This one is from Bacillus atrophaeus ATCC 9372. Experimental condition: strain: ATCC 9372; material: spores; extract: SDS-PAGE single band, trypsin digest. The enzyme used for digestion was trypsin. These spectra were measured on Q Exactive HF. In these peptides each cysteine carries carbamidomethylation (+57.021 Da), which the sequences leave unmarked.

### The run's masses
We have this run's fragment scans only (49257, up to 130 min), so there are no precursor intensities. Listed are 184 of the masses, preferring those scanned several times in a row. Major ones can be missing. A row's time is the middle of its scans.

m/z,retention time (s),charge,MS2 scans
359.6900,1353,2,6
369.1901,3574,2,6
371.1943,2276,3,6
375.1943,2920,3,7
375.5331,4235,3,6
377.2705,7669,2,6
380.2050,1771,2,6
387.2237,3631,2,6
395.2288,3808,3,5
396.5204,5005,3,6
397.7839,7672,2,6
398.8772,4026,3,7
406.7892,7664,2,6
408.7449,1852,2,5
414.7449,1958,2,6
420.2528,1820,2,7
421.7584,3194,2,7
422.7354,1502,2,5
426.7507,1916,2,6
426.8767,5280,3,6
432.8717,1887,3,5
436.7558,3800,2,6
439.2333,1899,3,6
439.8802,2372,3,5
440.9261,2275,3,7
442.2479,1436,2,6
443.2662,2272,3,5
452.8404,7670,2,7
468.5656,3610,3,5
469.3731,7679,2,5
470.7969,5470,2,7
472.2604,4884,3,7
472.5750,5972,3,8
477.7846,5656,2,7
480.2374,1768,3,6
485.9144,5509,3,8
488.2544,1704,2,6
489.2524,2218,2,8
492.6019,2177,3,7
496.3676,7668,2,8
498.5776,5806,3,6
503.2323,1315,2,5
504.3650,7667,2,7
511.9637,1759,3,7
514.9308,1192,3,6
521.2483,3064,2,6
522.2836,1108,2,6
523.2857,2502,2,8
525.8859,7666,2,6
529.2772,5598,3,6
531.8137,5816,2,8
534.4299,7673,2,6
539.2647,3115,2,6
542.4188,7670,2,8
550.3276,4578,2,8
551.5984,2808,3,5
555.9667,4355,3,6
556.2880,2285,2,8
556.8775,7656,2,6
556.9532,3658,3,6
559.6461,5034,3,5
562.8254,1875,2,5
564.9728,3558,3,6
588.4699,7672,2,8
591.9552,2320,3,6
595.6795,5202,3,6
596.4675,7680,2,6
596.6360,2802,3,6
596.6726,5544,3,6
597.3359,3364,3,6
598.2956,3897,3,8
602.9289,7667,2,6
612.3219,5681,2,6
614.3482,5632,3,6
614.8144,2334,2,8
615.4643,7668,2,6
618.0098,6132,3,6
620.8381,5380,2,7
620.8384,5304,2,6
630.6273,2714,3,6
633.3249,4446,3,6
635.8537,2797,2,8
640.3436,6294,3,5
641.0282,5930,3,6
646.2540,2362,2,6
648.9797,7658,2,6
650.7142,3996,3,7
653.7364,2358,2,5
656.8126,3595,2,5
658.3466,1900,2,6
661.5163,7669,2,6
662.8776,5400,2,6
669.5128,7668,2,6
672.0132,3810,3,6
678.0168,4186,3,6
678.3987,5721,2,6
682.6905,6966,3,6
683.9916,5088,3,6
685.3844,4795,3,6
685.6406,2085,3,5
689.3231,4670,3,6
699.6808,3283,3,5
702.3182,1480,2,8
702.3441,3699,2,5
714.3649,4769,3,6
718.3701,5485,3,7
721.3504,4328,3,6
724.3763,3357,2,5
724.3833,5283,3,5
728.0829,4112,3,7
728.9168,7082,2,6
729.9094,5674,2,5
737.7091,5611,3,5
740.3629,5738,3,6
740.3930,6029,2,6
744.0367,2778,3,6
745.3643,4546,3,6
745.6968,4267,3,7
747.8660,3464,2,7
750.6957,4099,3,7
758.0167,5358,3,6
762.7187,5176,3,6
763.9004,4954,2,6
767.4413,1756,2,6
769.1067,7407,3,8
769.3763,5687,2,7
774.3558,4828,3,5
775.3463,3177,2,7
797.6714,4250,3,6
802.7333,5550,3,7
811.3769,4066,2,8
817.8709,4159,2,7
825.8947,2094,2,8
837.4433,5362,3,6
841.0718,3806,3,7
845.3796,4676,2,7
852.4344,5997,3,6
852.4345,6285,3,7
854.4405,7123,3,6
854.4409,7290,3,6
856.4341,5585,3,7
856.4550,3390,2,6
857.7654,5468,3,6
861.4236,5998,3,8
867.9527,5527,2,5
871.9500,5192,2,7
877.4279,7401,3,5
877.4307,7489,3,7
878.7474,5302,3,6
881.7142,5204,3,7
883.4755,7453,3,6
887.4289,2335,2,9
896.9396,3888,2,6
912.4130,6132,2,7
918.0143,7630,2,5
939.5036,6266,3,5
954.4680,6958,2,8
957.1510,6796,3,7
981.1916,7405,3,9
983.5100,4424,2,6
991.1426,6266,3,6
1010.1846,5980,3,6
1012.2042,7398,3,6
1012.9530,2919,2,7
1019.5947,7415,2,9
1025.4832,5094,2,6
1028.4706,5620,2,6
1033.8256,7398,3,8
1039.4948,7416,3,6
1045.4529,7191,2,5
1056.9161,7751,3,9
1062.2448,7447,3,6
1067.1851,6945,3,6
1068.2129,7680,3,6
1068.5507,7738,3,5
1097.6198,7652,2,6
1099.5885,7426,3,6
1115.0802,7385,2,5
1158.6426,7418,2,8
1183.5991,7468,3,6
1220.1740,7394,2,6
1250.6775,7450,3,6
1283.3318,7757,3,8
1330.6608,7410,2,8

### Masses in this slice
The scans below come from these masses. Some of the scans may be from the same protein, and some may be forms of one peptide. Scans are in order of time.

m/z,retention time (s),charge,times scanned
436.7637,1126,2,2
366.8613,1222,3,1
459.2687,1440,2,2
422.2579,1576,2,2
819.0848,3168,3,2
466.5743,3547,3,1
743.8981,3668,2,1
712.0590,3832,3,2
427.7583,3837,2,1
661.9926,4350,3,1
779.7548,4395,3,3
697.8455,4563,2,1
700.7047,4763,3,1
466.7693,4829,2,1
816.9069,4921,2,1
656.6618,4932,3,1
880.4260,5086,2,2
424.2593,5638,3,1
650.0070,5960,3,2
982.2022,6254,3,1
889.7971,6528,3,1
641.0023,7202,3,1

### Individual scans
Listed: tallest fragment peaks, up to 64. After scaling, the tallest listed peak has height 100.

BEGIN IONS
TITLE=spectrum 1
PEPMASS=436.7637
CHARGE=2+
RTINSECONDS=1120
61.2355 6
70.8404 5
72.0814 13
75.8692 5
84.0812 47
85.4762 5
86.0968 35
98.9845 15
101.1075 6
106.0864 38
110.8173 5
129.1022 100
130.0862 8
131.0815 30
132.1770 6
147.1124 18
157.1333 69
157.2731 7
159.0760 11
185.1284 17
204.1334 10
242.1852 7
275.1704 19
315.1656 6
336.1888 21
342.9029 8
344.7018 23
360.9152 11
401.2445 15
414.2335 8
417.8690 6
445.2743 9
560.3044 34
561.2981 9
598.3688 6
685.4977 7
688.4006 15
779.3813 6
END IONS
Sequence: ALKDAVAGK
Certainty: 0.99
Protein: Non-specific DNA-binding protein HBsu signal recognition particle-like (SRP) component (BATR1942_09265, A0ABM5LYH2)
Peak identities: y1+ (147.1124), y2+ (204.1334), y3+ (275.1704), y5+ (445.2743), y6+ (560.3044), y7+ (688.4006), y7++ (344.7018), y8++ (401.2445), b2+ (185.1284), y1-H2O+ (129.1022), y1-NH3+ (130.0862), y7-NH3++ (336.1888), a2+ (157.1333), internal LK (242.1852), internal KDA (315.1656), internal KDAV (414.2335), Imm-V (72.0814), Imm-K-NH3 (84.0812), Imm-L/I (86.0968), Imm-K (101.1075)

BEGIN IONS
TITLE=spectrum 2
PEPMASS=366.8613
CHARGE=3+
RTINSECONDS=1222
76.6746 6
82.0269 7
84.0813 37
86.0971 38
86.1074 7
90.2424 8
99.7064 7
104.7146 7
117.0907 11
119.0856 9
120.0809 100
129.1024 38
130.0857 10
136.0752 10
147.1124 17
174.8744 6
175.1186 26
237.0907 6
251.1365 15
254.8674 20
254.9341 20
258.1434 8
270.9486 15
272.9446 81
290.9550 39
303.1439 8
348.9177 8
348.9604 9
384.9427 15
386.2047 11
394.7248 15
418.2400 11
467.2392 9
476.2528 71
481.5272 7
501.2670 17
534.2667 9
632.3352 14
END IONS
Sequence: FYRVDKDR
Certainty: 0.99
Protein: histidine kinase (BATR1942_12335, A0ABM5LZR2)
Peak identities: y1+ (175.1186), y3+ (418.2400), y5+ (632.3352), y6++ (394.7248), y7++ (476.2528), b3+ (467.2392), y6-NH3++ (386.2047), internal YRVD (534.2667), Imm-K-NH3 (84.0813), Imm-F (120.0809), Imm-Y (136.0752)

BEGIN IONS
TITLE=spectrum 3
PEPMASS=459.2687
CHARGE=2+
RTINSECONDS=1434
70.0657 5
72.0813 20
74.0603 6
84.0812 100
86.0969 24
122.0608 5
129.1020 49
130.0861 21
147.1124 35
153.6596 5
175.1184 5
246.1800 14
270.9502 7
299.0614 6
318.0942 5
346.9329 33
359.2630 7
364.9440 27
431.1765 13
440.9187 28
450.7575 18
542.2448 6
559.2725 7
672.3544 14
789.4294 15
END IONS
Sequence: KSDDIIVK
Certainty: 0.80
Protein: Probable NAD alcohol dehydrogenase (BATR1942_01965, A0ABN3Z5W8), if the peptide is right
Peak identities: y1+ (147.1124), y2+ (246.1800), y3+ (359.2630), y7+ (789.4294), b5+ (559.2725), b6+ (672.3544), y1-H2O+ (129.1020), y1-NH3+ (130.0861), b5-NH3+ (542.2448), precursor-NH3++ (450.7575), internal SDD (318.0942), internal SDDI (431.1765), Imm-V (72.0813), Imm-K-NH3 (84.0812), Imm-L/I (86.0969)

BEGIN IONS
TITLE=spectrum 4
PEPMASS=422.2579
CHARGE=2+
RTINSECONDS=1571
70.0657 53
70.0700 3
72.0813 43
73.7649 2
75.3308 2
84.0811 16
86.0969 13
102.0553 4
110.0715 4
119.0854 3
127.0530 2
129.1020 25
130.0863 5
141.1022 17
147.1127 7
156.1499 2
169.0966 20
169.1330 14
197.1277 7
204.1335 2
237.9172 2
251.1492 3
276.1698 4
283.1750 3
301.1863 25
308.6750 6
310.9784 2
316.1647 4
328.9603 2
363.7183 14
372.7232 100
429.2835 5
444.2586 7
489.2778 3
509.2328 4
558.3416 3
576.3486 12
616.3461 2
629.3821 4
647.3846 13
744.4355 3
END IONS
Sequence: VPAFKPGK
Certainty: 0.99
Protein: Non-specific DNA-binding protein HBsu signal recognition particle-like (SRP) component (BATR1942_09265, A0ABM5LYH2)
Peak identities: y1+ (147.1127), y2+ (204.1335), y3+ (301.1863), y4+ (429.2835), y5+ (576.3486), y6+ (647.3846), y7+ (744.4355), y7++ (372.7232), b2+ (197.1277), y1-H2O+ (129.1020), y1-NH3+ (130.0863), y3-H2O+ (283.1750), a2+ (169.1330), internal PA-CO (141.1022), internal PA (169.0966), internal FK (276.1698), internal PAF (316.1647), internal PAFK (444.2586), Imm-P (70.0657), Imm-V (72.0813), Imm-K-NH3 (84.0811)

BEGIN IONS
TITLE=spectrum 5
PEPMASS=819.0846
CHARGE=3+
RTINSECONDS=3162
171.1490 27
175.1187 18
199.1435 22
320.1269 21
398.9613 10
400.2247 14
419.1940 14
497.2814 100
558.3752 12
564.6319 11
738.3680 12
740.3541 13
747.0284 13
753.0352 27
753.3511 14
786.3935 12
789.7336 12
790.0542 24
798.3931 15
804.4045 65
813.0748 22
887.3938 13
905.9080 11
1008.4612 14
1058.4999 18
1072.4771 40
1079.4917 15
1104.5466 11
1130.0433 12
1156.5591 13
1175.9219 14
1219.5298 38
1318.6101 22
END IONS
Sequence: unidentified

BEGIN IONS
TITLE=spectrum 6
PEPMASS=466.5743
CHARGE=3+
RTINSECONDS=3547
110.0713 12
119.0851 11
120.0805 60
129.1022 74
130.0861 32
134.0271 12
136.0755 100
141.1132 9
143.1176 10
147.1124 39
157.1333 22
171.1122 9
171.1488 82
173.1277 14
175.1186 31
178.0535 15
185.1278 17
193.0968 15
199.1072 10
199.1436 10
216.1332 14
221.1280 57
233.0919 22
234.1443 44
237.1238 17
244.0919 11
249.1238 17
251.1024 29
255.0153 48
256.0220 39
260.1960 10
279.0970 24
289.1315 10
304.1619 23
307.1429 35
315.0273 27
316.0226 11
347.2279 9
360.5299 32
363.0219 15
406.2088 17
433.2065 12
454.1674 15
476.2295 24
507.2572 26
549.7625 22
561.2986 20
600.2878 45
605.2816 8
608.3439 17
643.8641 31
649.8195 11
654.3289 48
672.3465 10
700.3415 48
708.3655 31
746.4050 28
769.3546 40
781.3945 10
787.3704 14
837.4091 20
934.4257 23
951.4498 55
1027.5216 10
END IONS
Sequence: VVTFNEFKEER
Certainty: 0.99
Protein: Anti-sigmaV factor (BATR1942_00600, A0ABN3Z508)
Peak identities: y1+ (175.1186), y2+ (304.1619), y3+ (433.2065), y5+ (708.3655), y7+ (951.4498), y7++ (476.2295), y8++ (549.7625), y9++ (600.2878), y10++ (649.8195), b2+ (199.1436), b5+ (561.2986), b7+ (837.4091), y7-NH3+ (934.4257), a2+ (171.1488), Imm-F (120.0805)
Further peaks fit a co-eluting peptide: YDFTVCK/2 at m/z 466.71, with y1+ (147.1124), b2+ (279.0970), y2+ (307.1429), y3+ (406.2088), y4+ (507.2572), y5+ (654.3289), y6+ (769.3546)

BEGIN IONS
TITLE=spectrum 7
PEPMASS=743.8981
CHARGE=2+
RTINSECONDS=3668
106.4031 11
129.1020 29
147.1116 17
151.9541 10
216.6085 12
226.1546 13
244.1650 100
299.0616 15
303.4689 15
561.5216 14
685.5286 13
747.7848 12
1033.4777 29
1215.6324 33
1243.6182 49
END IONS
Sequence: LREEYENVPIPK
Certainty: 0.90
Protein: Anti-sigmaV factor (BATR1942_00600, A0ABN3Z508)
Peak identities: y1+ (147.1116), y2+ (244.1650), b8+ (1033.4777), b10+ (1243.6182), y1-H2O+ (129.1020), y2-H2O+ (226.1546), a10+ (1215.6324)

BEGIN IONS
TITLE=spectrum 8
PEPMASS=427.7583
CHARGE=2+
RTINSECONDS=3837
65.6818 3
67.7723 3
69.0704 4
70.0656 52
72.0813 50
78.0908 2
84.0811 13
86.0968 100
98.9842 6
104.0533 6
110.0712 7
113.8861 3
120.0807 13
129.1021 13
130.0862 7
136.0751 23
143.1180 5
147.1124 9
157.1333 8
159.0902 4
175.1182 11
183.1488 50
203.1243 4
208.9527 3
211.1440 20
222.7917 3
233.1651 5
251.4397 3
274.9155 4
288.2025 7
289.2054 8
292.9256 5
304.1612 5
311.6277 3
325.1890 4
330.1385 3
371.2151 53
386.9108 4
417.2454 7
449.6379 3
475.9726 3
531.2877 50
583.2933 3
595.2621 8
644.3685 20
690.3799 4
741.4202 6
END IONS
Sequence: LPINIER
Certainty: 0.99
Protein: histidine kinase (BATR1942_12335, A0ABM5LZR2)
Peak identities: y1+ (175.1182), y2+ (304.1612), y3+ (417.2454), y4+ (531.2877), y5+ (644.3685), y6+ (741.4202), y6++ (371.2151), b2+ (211.1440), a2+ (183.1488), internal PIN (325.1890), Imm-P (70.0656), Imm-L/I (86.0968)

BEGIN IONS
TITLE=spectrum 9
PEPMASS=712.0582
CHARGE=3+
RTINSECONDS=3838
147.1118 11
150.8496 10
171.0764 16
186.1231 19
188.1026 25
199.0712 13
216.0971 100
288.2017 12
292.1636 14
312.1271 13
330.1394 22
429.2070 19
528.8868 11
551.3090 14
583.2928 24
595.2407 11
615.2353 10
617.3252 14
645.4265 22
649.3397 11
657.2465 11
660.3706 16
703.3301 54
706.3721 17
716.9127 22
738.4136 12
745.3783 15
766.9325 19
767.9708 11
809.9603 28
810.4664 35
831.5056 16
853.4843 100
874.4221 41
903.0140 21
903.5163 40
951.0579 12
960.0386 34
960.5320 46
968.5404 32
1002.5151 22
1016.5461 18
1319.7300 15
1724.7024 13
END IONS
Sequence: NTNVSSVITHLHADKGTLVK
Certainty: 0.99
Protein: histidine kinase (BATR1942_12335, A0ABM5LZR2)
Peak identities: y1+ (147.1118), y6+ (645.4265), y9+ (968.5404), y12+ (1319.7300), y12++ (660.3706), y13++ (716.9127), y15++ (809.9603), y16++ (853.4843), y17++ (903.0140), y18++ (960.0386), b2+ (216.0971), b3+ (330.1394), b4+ (429.2070), b14++ (745.3783), b2-NH3+ (199.0712), b3-H2O+ (312.1271), a2+ (188.1026), precursor-NH3+++ (706.3721), internal KG (186.1231), y15++ M+1 (810.4664), y17++ M+1 (903.5163), y18++ M+1 (960.5320)

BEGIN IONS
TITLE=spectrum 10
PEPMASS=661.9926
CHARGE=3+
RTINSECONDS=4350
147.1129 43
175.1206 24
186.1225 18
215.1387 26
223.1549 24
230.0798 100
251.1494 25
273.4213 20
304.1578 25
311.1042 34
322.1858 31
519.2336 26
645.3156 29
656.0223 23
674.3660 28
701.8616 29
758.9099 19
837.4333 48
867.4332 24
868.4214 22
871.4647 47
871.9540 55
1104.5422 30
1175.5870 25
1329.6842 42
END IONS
Sequence: YM[Oxidation]ASLLNAGDLTAKENEK
Certainty: 0.90
Protein: histidine kinase (BATR1942_12335, A0ABM5LZR2)
Peak identities: y1+ (147.1129), y4+ (519.2336), y10+ (1104.5422), y11+ (1175.5870), y12++ (645.3156), y13++ (701.8616), y16++ (837.4333), b2+ (311.1042)

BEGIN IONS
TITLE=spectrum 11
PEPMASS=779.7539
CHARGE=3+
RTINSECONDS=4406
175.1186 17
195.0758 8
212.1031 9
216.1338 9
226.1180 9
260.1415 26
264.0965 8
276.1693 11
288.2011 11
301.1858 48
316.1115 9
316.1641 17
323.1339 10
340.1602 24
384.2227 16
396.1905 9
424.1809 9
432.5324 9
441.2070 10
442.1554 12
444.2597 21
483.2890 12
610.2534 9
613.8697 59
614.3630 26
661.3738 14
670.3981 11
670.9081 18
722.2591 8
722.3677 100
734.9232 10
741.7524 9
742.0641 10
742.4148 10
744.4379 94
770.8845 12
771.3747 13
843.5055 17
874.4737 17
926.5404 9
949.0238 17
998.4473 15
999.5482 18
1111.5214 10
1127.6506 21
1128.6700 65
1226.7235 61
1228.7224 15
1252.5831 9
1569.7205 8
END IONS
Sequence: NPQTGEEIEIPASKVPAFKPGK
Certainty: 0.90
Protein: Non-specific DNA-binding protein HBsu signal recognition particle-like (SRP) component (BATR1942_09265, A0ABM5LYH2)
Peak identities: y3+ (301.1858), y7+ (744.4379), y8+ (843.5055), y12+ (1226.7235), y12++ (613.8697), y13++ (670.3981), y14++ (734.9232), y18++ (949.0238), y19++ (999.5482), b2+ (212.1031), b3+ (340.1602), b4+ (441.2070), b9+ (998.4473), b10+ (1111.5214), b2-NH3+ (195.0758), b3-NH3+ (323.1339), b4-NH3+ (424.1809), b6-NH3+ (610.2534), internal SK (216.1338), internal PQ (226.1180), internal FK (276.1693), internal GEE (316.1115), internal PAF (316.1641), internal PASK (384.2227), internal PAFK (444.2597), internal PASKV (483.2890)

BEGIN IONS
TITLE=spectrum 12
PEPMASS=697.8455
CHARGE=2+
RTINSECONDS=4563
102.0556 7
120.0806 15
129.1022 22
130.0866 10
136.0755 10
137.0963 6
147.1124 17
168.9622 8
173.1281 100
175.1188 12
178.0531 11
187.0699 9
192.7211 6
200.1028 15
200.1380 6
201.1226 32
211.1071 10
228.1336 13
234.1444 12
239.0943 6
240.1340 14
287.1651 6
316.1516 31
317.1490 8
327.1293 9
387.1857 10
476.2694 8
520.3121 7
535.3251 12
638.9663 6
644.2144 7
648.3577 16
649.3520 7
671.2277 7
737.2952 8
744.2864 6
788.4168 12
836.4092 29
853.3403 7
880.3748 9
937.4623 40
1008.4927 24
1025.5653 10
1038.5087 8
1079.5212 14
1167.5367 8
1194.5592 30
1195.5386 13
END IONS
Sequence: SIDAATGMATELSK
Certainty: 0.99
Protein: histidine kinase (BATR1942_12335, A0ABM5LZR2)
Peak identities: y1+ (147.1124), y2+ (234.1444), y4+ (476.2694), y6+ (648.3577), y8+ (836.4092), y9+ (937.4623), y10+ (1008.4927), y11+ (1079.5212), y12+ (1194.5592), b2+ (201.1226), b3+ (316.1516), b4+ (387.1857), y1-H2O+ (129.1022), y1-NH3+ (130.0866), a2+ (173.1281), internal DA (187.0699), Imm-E (102.0556)

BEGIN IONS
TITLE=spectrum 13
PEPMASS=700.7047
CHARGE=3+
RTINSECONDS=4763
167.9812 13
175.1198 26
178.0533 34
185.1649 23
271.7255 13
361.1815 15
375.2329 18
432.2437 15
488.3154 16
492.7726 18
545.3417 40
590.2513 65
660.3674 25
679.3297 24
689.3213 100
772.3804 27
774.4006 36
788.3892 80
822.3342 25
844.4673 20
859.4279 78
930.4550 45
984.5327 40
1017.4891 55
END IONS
Sequence: VIKEAGSALDVSAAVVNDEGR
Certainty: 0.90
Protein: histidine kinase (BATR1942_12335, A0ABM5LZR2)
Peak identities: y1+ (175.1198), y3+ (361.1815), y5+ (590.2513), y6+ (689.3213), y7+ (788.3892), y8+ (859.4279), y9+ (930.4550), y10+ (1017.4891), b10+ (984.5327), b10++ (492.7726), a2+ (185.1649)

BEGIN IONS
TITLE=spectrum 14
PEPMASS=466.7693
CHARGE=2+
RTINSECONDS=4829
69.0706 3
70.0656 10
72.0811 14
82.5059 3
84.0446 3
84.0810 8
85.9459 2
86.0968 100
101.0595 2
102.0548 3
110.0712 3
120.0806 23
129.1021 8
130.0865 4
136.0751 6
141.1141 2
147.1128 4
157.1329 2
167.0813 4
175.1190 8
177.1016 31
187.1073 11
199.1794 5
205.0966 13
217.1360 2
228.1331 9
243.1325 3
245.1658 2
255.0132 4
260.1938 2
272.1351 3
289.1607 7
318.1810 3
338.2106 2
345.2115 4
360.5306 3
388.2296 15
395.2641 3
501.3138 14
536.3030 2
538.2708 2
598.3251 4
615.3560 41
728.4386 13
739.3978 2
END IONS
Sequence: GFINLVNR
Certainty: 0.99
Protein: histidine kinase (BATR1942_12335, A0ABM5LZR2)
Peak identities: y1+ (175.1190), y2+ (289.1607), y3+ (388.2296), y4+ (501.3138), y5+ (615.3560), y6+ (728.4386), b2+ (205.0966), b3+ (318.1810), y2-NH3+ (272.1351), y5-NH3+ (598.3251), a2+ (177.1016), internal IN (228.1331), Imm-V (72.0811), Imm-L/I (86.0968), Imm-F (120.0806)

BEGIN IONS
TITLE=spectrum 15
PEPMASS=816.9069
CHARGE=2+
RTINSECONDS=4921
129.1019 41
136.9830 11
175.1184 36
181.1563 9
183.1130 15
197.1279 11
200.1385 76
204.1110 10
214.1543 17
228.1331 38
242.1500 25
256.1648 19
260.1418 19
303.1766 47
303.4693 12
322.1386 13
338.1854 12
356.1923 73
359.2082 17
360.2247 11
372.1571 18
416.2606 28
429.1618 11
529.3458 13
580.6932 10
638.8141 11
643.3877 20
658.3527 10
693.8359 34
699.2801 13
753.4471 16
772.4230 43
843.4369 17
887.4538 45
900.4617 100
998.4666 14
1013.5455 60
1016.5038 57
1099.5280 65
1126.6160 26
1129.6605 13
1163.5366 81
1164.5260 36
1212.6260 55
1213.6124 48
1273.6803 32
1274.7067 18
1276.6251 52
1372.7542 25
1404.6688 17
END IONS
Sequence: no confident match
Seems to contain ions of: NLQIM[Oxidation]EDENLIQR/2 at m/z 816.41, with y1+ (175.1184), b2+ (228.1331), y2+ (303.1766), b3+ (356.1923), y3+ (416.2606), y4+ (529.3458), y5+ (643.3877), y7+ (887.4538), y8+ (1016.5038), y9+ (1163.5366), y10+ (1276.6251)

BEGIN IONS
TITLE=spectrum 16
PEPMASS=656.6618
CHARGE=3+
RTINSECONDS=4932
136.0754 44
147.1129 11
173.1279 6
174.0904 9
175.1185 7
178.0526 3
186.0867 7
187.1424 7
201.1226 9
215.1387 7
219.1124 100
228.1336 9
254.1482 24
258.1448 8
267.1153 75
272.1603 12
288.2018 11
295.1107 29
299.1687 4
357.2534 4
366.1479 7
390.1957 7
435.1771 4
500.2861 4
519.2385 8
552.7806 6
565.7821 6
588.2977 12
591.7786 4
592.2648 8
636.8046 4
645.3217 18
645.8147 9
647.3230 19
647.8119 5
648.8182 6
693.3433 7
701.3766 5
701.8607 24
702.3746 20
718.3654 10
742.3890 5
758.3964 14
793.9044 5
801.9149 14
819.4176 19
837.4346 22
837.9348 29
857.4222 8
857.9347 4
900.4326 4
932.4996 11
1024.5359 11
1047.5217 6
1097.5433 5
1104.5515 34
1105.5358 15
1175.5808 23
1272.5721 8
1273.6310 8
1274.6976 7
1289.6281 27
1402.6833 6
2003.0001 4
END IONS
Relative to scan 10, this peptide measures about 15.99 Da lighter. Shared peaks include scan 10's y1+, y4+, y10+, y11+, y12++, y13++ and y16++. Shifted by that mass: that scan's b2+ to 295.1107.
Sequence: YMASLLNAGDLTAKENEK
Certainty: 0.99
Protein: histidine kinase (BATR1942_12335, A0ABM5LZR2)
Peak identities: y1+ (147.1129), y3+ (390.1957), y4+ (519.2385), y5+ (647.3230), y6+ (718.3654), y7+ (819.4176), y8+ (932.4996), y9+ (1047.5217), y10+ (1104.5515), y10++ (552.7806), y11+ (1175.5808), y11++ (588.2977), y12+ (1289.6281), y12++ (645.3217), y13++ (701.8607), y14++ (758.3964), y15++ (801.9149), y16++ (837.4346), b2+ (295.1107), b3+ (366.1479), y2-H2O+ (258.1448), y12-NH3++ (636.8046), y13-NH3++ (693.3433), a2+ (267.1153), internal SL-CO (173.1279), internal NA (186.0867), internal LT-CO (187.1424), internal SL (201.1226), internal LT (215.1387), internal LN (228.1336), internal ASL-H2O (254.1482), internal ASL (272.1603), internal LNA (299.1687), Imm-Y (136.0754), y16++ M+1 (837.9348)

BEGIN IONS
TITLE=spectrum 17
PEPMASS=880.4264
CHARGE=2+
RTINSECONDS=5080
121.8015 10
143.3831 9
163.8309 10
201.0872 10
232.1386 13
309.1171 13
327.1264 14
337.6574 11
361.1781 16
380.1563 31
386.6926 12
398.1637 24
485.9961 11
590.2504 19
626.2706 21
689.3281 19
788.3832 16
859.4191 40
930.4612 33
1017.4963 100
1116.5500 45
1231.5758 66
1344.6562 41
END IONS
Compared with scan 13, this peptide measures about 340.25 Da lighter. The peaks in common include scan 13's y3+, y5+, y6+, y7+, y8+, y9+ and y10+.
Sequence: EAGSALDVSAAVVNDEGR
Certainty: 0.99
Protein: histidine kinase (BATR1942_12335, A0ABM5LZR2)
Peak identities: y2+ (232.1386), y3+ (361.1781), y5+ (590.2504), y6+ (689.3281), y7+ (788.3832), y8+ (859.4191), y9+ (930.4612), y10+ (1017.4963), y11+ (1116.5500), y12+ (1231.5758), y13+ (1344.6562), b2+ (201.0872), b4-H2O+ (327.1264), b5-H2O+ (398.1637), b7-H2O+ (626.2706)

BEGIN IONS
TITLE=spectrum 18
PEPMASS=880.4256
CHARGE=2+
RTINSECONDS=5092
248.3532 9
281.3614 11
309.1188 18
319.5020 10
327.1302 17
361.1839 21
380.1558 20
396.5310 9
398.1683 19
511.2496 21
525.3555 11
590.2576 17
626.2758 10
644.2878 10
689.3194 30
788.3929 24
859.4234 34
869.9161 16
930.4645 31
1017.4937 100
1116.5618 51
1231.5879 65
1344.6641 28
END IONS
Same precursor as scan 17 and at about the same time. The peaks in common include that scan's y6+, y7+, y8+, y9+, y10+, y11+, y12+ and y13+.
Sequence: EAGSALDVSAAVVNDEGR
Certainty: 0.99
Protein: histidine kinase (BATR1942_12335, A0ABM5LZR2)
Peak identities: y3+ (361.1839), y5+ (590.2576), y6+ (689.3194), y7+ (788.3929), y8+ (859.4234), y9+ (930.4645), y10+ (1017.4937), y11+ (1116.5618), y12+ (1231.5879), y13+ (1344.6641), b7+ (644.2878), b4-H2O+ (327.1302), b5-H2O+ (398.1683), b6-H2O+ (511.2496), b7-H2O+ (626.2758)

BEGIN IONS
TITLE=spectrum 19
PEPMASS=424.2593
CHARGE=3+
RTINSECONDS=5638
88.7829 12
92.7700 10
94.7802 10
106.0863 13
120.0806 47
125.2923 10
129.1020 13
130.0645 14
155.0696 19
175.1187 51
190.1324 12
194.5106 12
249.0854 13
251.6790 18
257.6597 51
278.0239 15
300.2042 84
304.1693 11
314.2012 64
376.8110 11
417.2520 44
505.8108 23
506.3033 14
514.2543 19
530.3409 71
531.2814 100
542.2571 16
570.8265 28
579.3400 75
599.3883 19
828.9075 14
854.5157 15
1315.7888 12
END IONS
Relative to scan 8, the neutral mass is about 416.25 Da heavier. The peaks in common include scan 8's y1+, y3+ and y4+. Moved by the same mass, divided by the ion's charge: that scan's y6++ to 579.3400 (y9++ here).
Sequence: LFRLPINIER
Certainty: 0.99
Protein: histidine kinase (BATR1942_12335, A0ABM5LZR2)
Peak identities: y1+ (175.1187), y3+ (417.2520), y4+ (531.2814), y8++ (505.8108), y9++ (579.3400), b4+ (530.3409), b5++ (314.2012), b7+ (854.5157), y4-NH3+ (514.2543), y9-NH3++ (570.8265), Imm-F (120.0806)

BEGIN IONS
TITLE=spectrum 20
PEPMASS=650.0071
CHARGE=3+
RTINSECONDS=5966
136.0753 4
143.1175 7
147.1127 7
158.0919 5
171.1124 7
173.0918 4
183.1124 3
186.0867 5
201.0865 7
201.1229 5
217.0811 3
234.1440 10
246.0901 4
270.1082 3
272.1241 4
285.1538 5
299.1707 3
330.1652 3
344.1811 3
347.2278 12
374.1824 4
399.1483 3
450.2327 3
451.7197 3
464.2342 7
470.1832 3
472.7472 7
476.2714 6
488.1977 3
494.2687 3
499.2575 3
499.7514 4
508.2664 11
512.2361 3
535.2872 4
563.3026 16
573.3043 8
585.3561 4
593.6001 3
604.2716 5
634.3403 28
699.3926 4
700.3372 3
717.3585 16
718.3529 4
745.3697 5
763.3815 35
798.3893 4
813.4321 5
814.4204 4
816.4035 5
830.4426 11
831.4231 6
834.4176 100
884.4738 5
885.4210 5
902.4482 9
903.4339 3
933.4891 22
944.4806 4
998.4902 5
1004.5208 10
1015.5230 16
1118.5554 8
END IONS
Sequence: MNKTELINAVAEASELSK
Certainty: 0.99
Protein: Non-specific DNA-binding protein HBsu signal recognition particle-like (SRP) component (BATR1942_09265, A0ABM5LYH2)
Peak identities: y1+ (147.1127), y2+ (234.1440), y3+ (347.2278), y4+ (476.2714), y5+ (563.3026), y6+ (634.3403), y7+ (763.3815), y8+ (834.4176), y9+ (933.4891), y10+ (1004.5208), y11+ (1118.5554), b2+ (246.0901), b3+ (374.1824), b5+ (604.2716), b6+ (717.3585), b7+ (830.4426), b8+ (944.4806), b8++ (472.7472), b9+ (1015.5230), b9++ (508.2664), y7-H2O+ (745.3697), y8-H2O+ (816.4035), b6-NH3+ (700.3372), b8-NH3++ (464.2342), b9-NH3+ (998.4902), b9-H2O++ (499.2575), b9-NH3++ (499.7514), internal AV-CO (143.1175), internal NA-CO (158.0919), internal AV (171.1124), internal AE-CO (173.0918), internal LS-H2O (183.1124), internal NA (186.0867), internal AE (201.0865), internal LS (201.1229), internal SE (217.0811), internal AEA (272.1241), internal NAV (285.1538), internal INA (299.1707), internal SEL (330.1652), internal TEL (344.1811)

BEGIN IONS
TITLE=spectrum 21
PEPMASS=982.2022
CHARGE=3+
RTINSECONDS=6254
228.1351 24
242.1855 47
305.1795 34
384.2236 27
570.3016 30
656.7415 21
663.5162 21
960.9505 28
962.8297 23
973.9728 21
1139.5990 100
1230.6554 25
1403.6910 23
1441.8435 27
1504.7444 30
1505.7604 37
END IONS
Sequence: LKQVFLNLANNALTYTPEHGTVTISAK as its M+1 isotope
Certainty: 0.50
Protein: histidine kinase (BATR1942_12335, A0ABM5LZR2), if the peptide is right
Peak identities: y3+ (305.1795), y11+ (1139.5990), y11++ (570.3016), y13+ (1403.6910), y14+ (1504.7444), b2+ (242.1855), y14+ M+1 (1505.7604)

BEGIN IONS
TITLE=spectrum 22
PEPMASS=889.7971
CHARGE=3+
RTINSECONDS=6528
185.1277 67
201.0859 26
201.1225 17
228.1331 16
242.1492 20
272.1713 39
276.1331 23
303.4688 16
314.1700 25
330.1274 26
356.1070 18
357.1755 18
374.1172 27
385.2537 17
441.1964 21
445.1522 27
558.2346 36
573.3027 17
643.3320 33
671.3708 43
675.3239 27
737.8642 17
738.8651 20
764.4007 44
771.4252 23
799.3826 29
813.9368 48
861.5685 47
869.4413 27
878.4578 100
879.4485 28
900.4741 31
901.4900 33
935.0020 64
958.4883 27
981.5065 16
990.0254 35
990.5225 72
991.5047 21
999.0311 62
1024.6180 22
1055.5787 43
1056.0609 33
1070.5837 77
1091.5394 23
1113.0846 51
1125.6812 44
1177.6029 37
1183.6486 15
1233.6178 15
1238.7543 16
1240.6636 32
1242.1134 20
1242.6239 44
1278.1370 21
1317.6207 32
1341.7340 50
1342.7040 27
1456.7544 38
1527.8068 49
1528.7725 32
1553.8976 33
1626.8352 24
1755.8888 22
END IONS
Sequence: LAEEDIQIEVADTGIGIEKEEIPR
Certainty: 0.99
Protein: histidine kinase (BATR1942_12335, A0ABM5LZR2)
Peak identities: y2+ (272.1713), y3+ (385.2537), y5+ (643.3320), y6+ (771.4252), y7+ (900.4741), y9+ (1070.5837), y10+ (1183.6486), y12+ (1341.7340), y12++ (671.3708), y13+ (1456.7544), y14+ (1527.8068), y14++ (764.4007), y15++ (813.9368), y16+ (1755.8888), y16++ (878.4578), y17++ (935.0020), y18++ (999.0311), y19++ (1055.5787), y20++ (1113.0846), y21++ (1177.6029), y22++ (1242.1134), b2+ (185.1277), b3+ (314.1700), b5+ (558.2346), b7+ (799.3826), y16-H2O++ (869.4413), y18-H2O++ (990.0254), y18-NH3++ (990.5225), y22-NH3++ (1233.6178), internal AE (201.0859), internal GIG (228.1331), internal IQ (242.1492), internal AEE (330.1274), internal EED-H2O (356.1070), internal DIQ (357.1755), internal EED (374.1172), internal AEED (445.1522), y22++ M+1 (1242.6239)

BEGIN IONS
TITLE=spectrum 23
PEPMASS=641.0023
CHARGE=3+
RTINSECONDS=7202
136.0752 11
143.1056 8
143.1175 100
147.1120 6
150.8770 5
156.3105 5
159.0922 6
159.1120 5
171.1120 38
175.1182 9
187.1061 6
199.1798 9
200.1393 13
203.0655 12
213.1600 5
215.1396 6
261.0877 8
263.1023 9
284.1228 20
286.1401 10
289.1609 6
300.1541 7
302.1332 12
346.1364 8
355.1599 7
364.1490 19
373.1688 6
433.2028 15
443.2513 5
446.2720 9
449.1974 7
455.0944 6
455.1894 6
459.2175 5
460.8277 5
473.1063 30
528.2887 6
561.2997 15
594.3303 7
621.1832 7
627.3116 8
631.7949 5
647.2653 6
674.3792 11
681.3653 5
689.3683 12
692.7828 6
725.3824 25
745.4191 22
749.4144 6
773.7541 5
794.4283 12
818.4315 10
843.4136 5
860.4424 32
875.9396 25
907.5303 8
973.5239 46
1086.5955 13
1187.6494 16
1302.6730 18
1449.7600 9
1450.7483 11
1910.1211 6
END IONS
Sequence: AVDSVFDTILDALKNGDK
Certainty: 0.99
Protein: Non-specific DNA-binding protein HBsu signal recognition particle-like (SRP) component (BATR1942_09265, A0ABM5LYH2)
Peak identities: y1+ (147.1120), y4+ (433.2028), y5+ (561.2997), y6+ (674.3792), y7+ (745.4191), y8+ (860.4424), y9+ (973.5239), y10+ (1086.5955), y11+ (1187.6494), y11++ (594.3303), y12+ (1302.6730), y13+ (1449.7600), y13++ (725.3824), y15++ (818.4315), y16++ (875.9396), b2+ (171.1120), b3+ (286.1401), b4+ (373.1688), y3-NH3+ (302.1332), y8-NH3+ (843.4136), b4-H2O+ (355.1599), a2+ (143.1175), internal SV-CO (159.1120), internal SV (187.1061), internal DS (203.0655), internal TI (215.1396), internal FD (263.1023), internal LDA (300.1541), internal FDT-H2O (346.1364), internal FDT (364.1490), internal DSVF (449.1974)

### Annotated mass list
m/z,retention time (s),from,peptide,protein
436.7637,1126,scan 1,ALKDAVAGK,Non-specific DNA-binding protein HBsu signal recognition particle-like (SRP) component (A0ABM5LYH2)
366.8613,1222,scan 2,FYRVDKDR,histidine kinase (A0ABM5LZR2)
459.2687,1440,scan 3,KSDDIIVK (uncertain),"Probable NAD alcohol dehydrogenase (A0ABN3Z5W8), if the peptide is right"
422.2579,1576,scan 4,VPAFKPGK,Non-specific DNA-binding protein HBsu signal recognition particle-like (SRP) component (A0ABM5LYH2)
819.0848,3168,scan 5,unlabelled,-
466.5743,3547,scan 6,VVTFNEFKEER,Anti-sigmaV factor (A0ABN3Z508)
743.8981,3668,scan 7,LREEYENVPIPK,Anti-sigmaV factor (A0ABN3Z508)
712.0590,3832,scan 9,NTNVSSVITHLHADKGTLVK,histidine kinase (A0ABM5LZR2)
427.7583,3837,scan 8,LPINIER,histidine kinase (A0ABM5LZR2)
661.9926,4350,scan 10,YM[Oxidation]ASLLNAGDLTAKENEK,histidine kinase (A0ABM5LZR2)
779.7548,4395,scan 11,NPQTGEEIEIPASKVPAFKPGK,Non-specific DNA-binding protein HBsu signal recognition particle-like (SRP) component (A0ABM5LYH2)
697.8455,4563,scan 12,SIDAATGMATELSK,histidine kinase (A0ABM5LZR2)
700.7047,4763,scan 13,VIKEAGSALDVSAAVVNDEGR,histidine kinase (A0ABM5LZR2)
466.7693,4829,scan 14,GFINLVNR,histidine kinase (A0ABM5LZR2)
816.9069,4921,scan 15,unlabelled,-
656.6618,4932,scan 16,YMASLLNAGDLTAKENEK,histidine kinase (A0ABM5LZR2)
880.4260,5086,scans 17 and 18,EAGSALDVSAAVVNDEGR,histidine kinase (A0ABM5LZR2)
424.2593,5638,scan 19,LFRLPINIER,histidine kinase (A0ABM5LZR2)
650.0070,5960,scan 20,MNKTELINAVAEASELSK,Non-specific DNA-binding protein HBsu signal recognition particle-like (SRP) component (A0ABM5LYH2)
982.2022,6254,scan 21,LKQVFLNLANNALTYTPEHGTVTISAK as its M+1 isotope (only a guess),"histidine kinase (A0ABM5LZR2), if the peptide is right"
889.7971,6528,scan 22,LAEEDIQIEVADTGIGIEKEEIPR,histidine kinase (A0ABM5LZR2)
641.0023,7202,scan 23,AVDSVFDTILDALKNGDK,Non-specific DNA-binding protein HBsu signal recognition particle-like (SRP) component (A0ABM5LYH2)

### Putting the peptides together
- Scans 1, 4, 11, 20 and 23: 5 peptides of Non-specific DNA-binding protein HBsu signal recognition particle-like (SRP) component (BATR1942_09265, A0ABM5LYH2). These scans cover residues 1-18, 24-41 and 62-92 of its 92 residues.
- Scans 2, 8, 9, 10, 12, 13, 14, 16, 17, 18, 19 and 22: 10 peptides of histidine kinase (BATR1942_12335, A0ABM5LZR2). These scans cover residues 49-87, 95-114, 182-195, 256-263, 307-316, 497-520 and 525-532 of its 578 residues. Scan 21 may belong here too.
- Scans 6 and 7: 2 peptides of Anti-sigmaV factor (BATR1942_00600, A0ABN3Z508). These scans cover residues 8-19 and 79-89 of its 285 residues.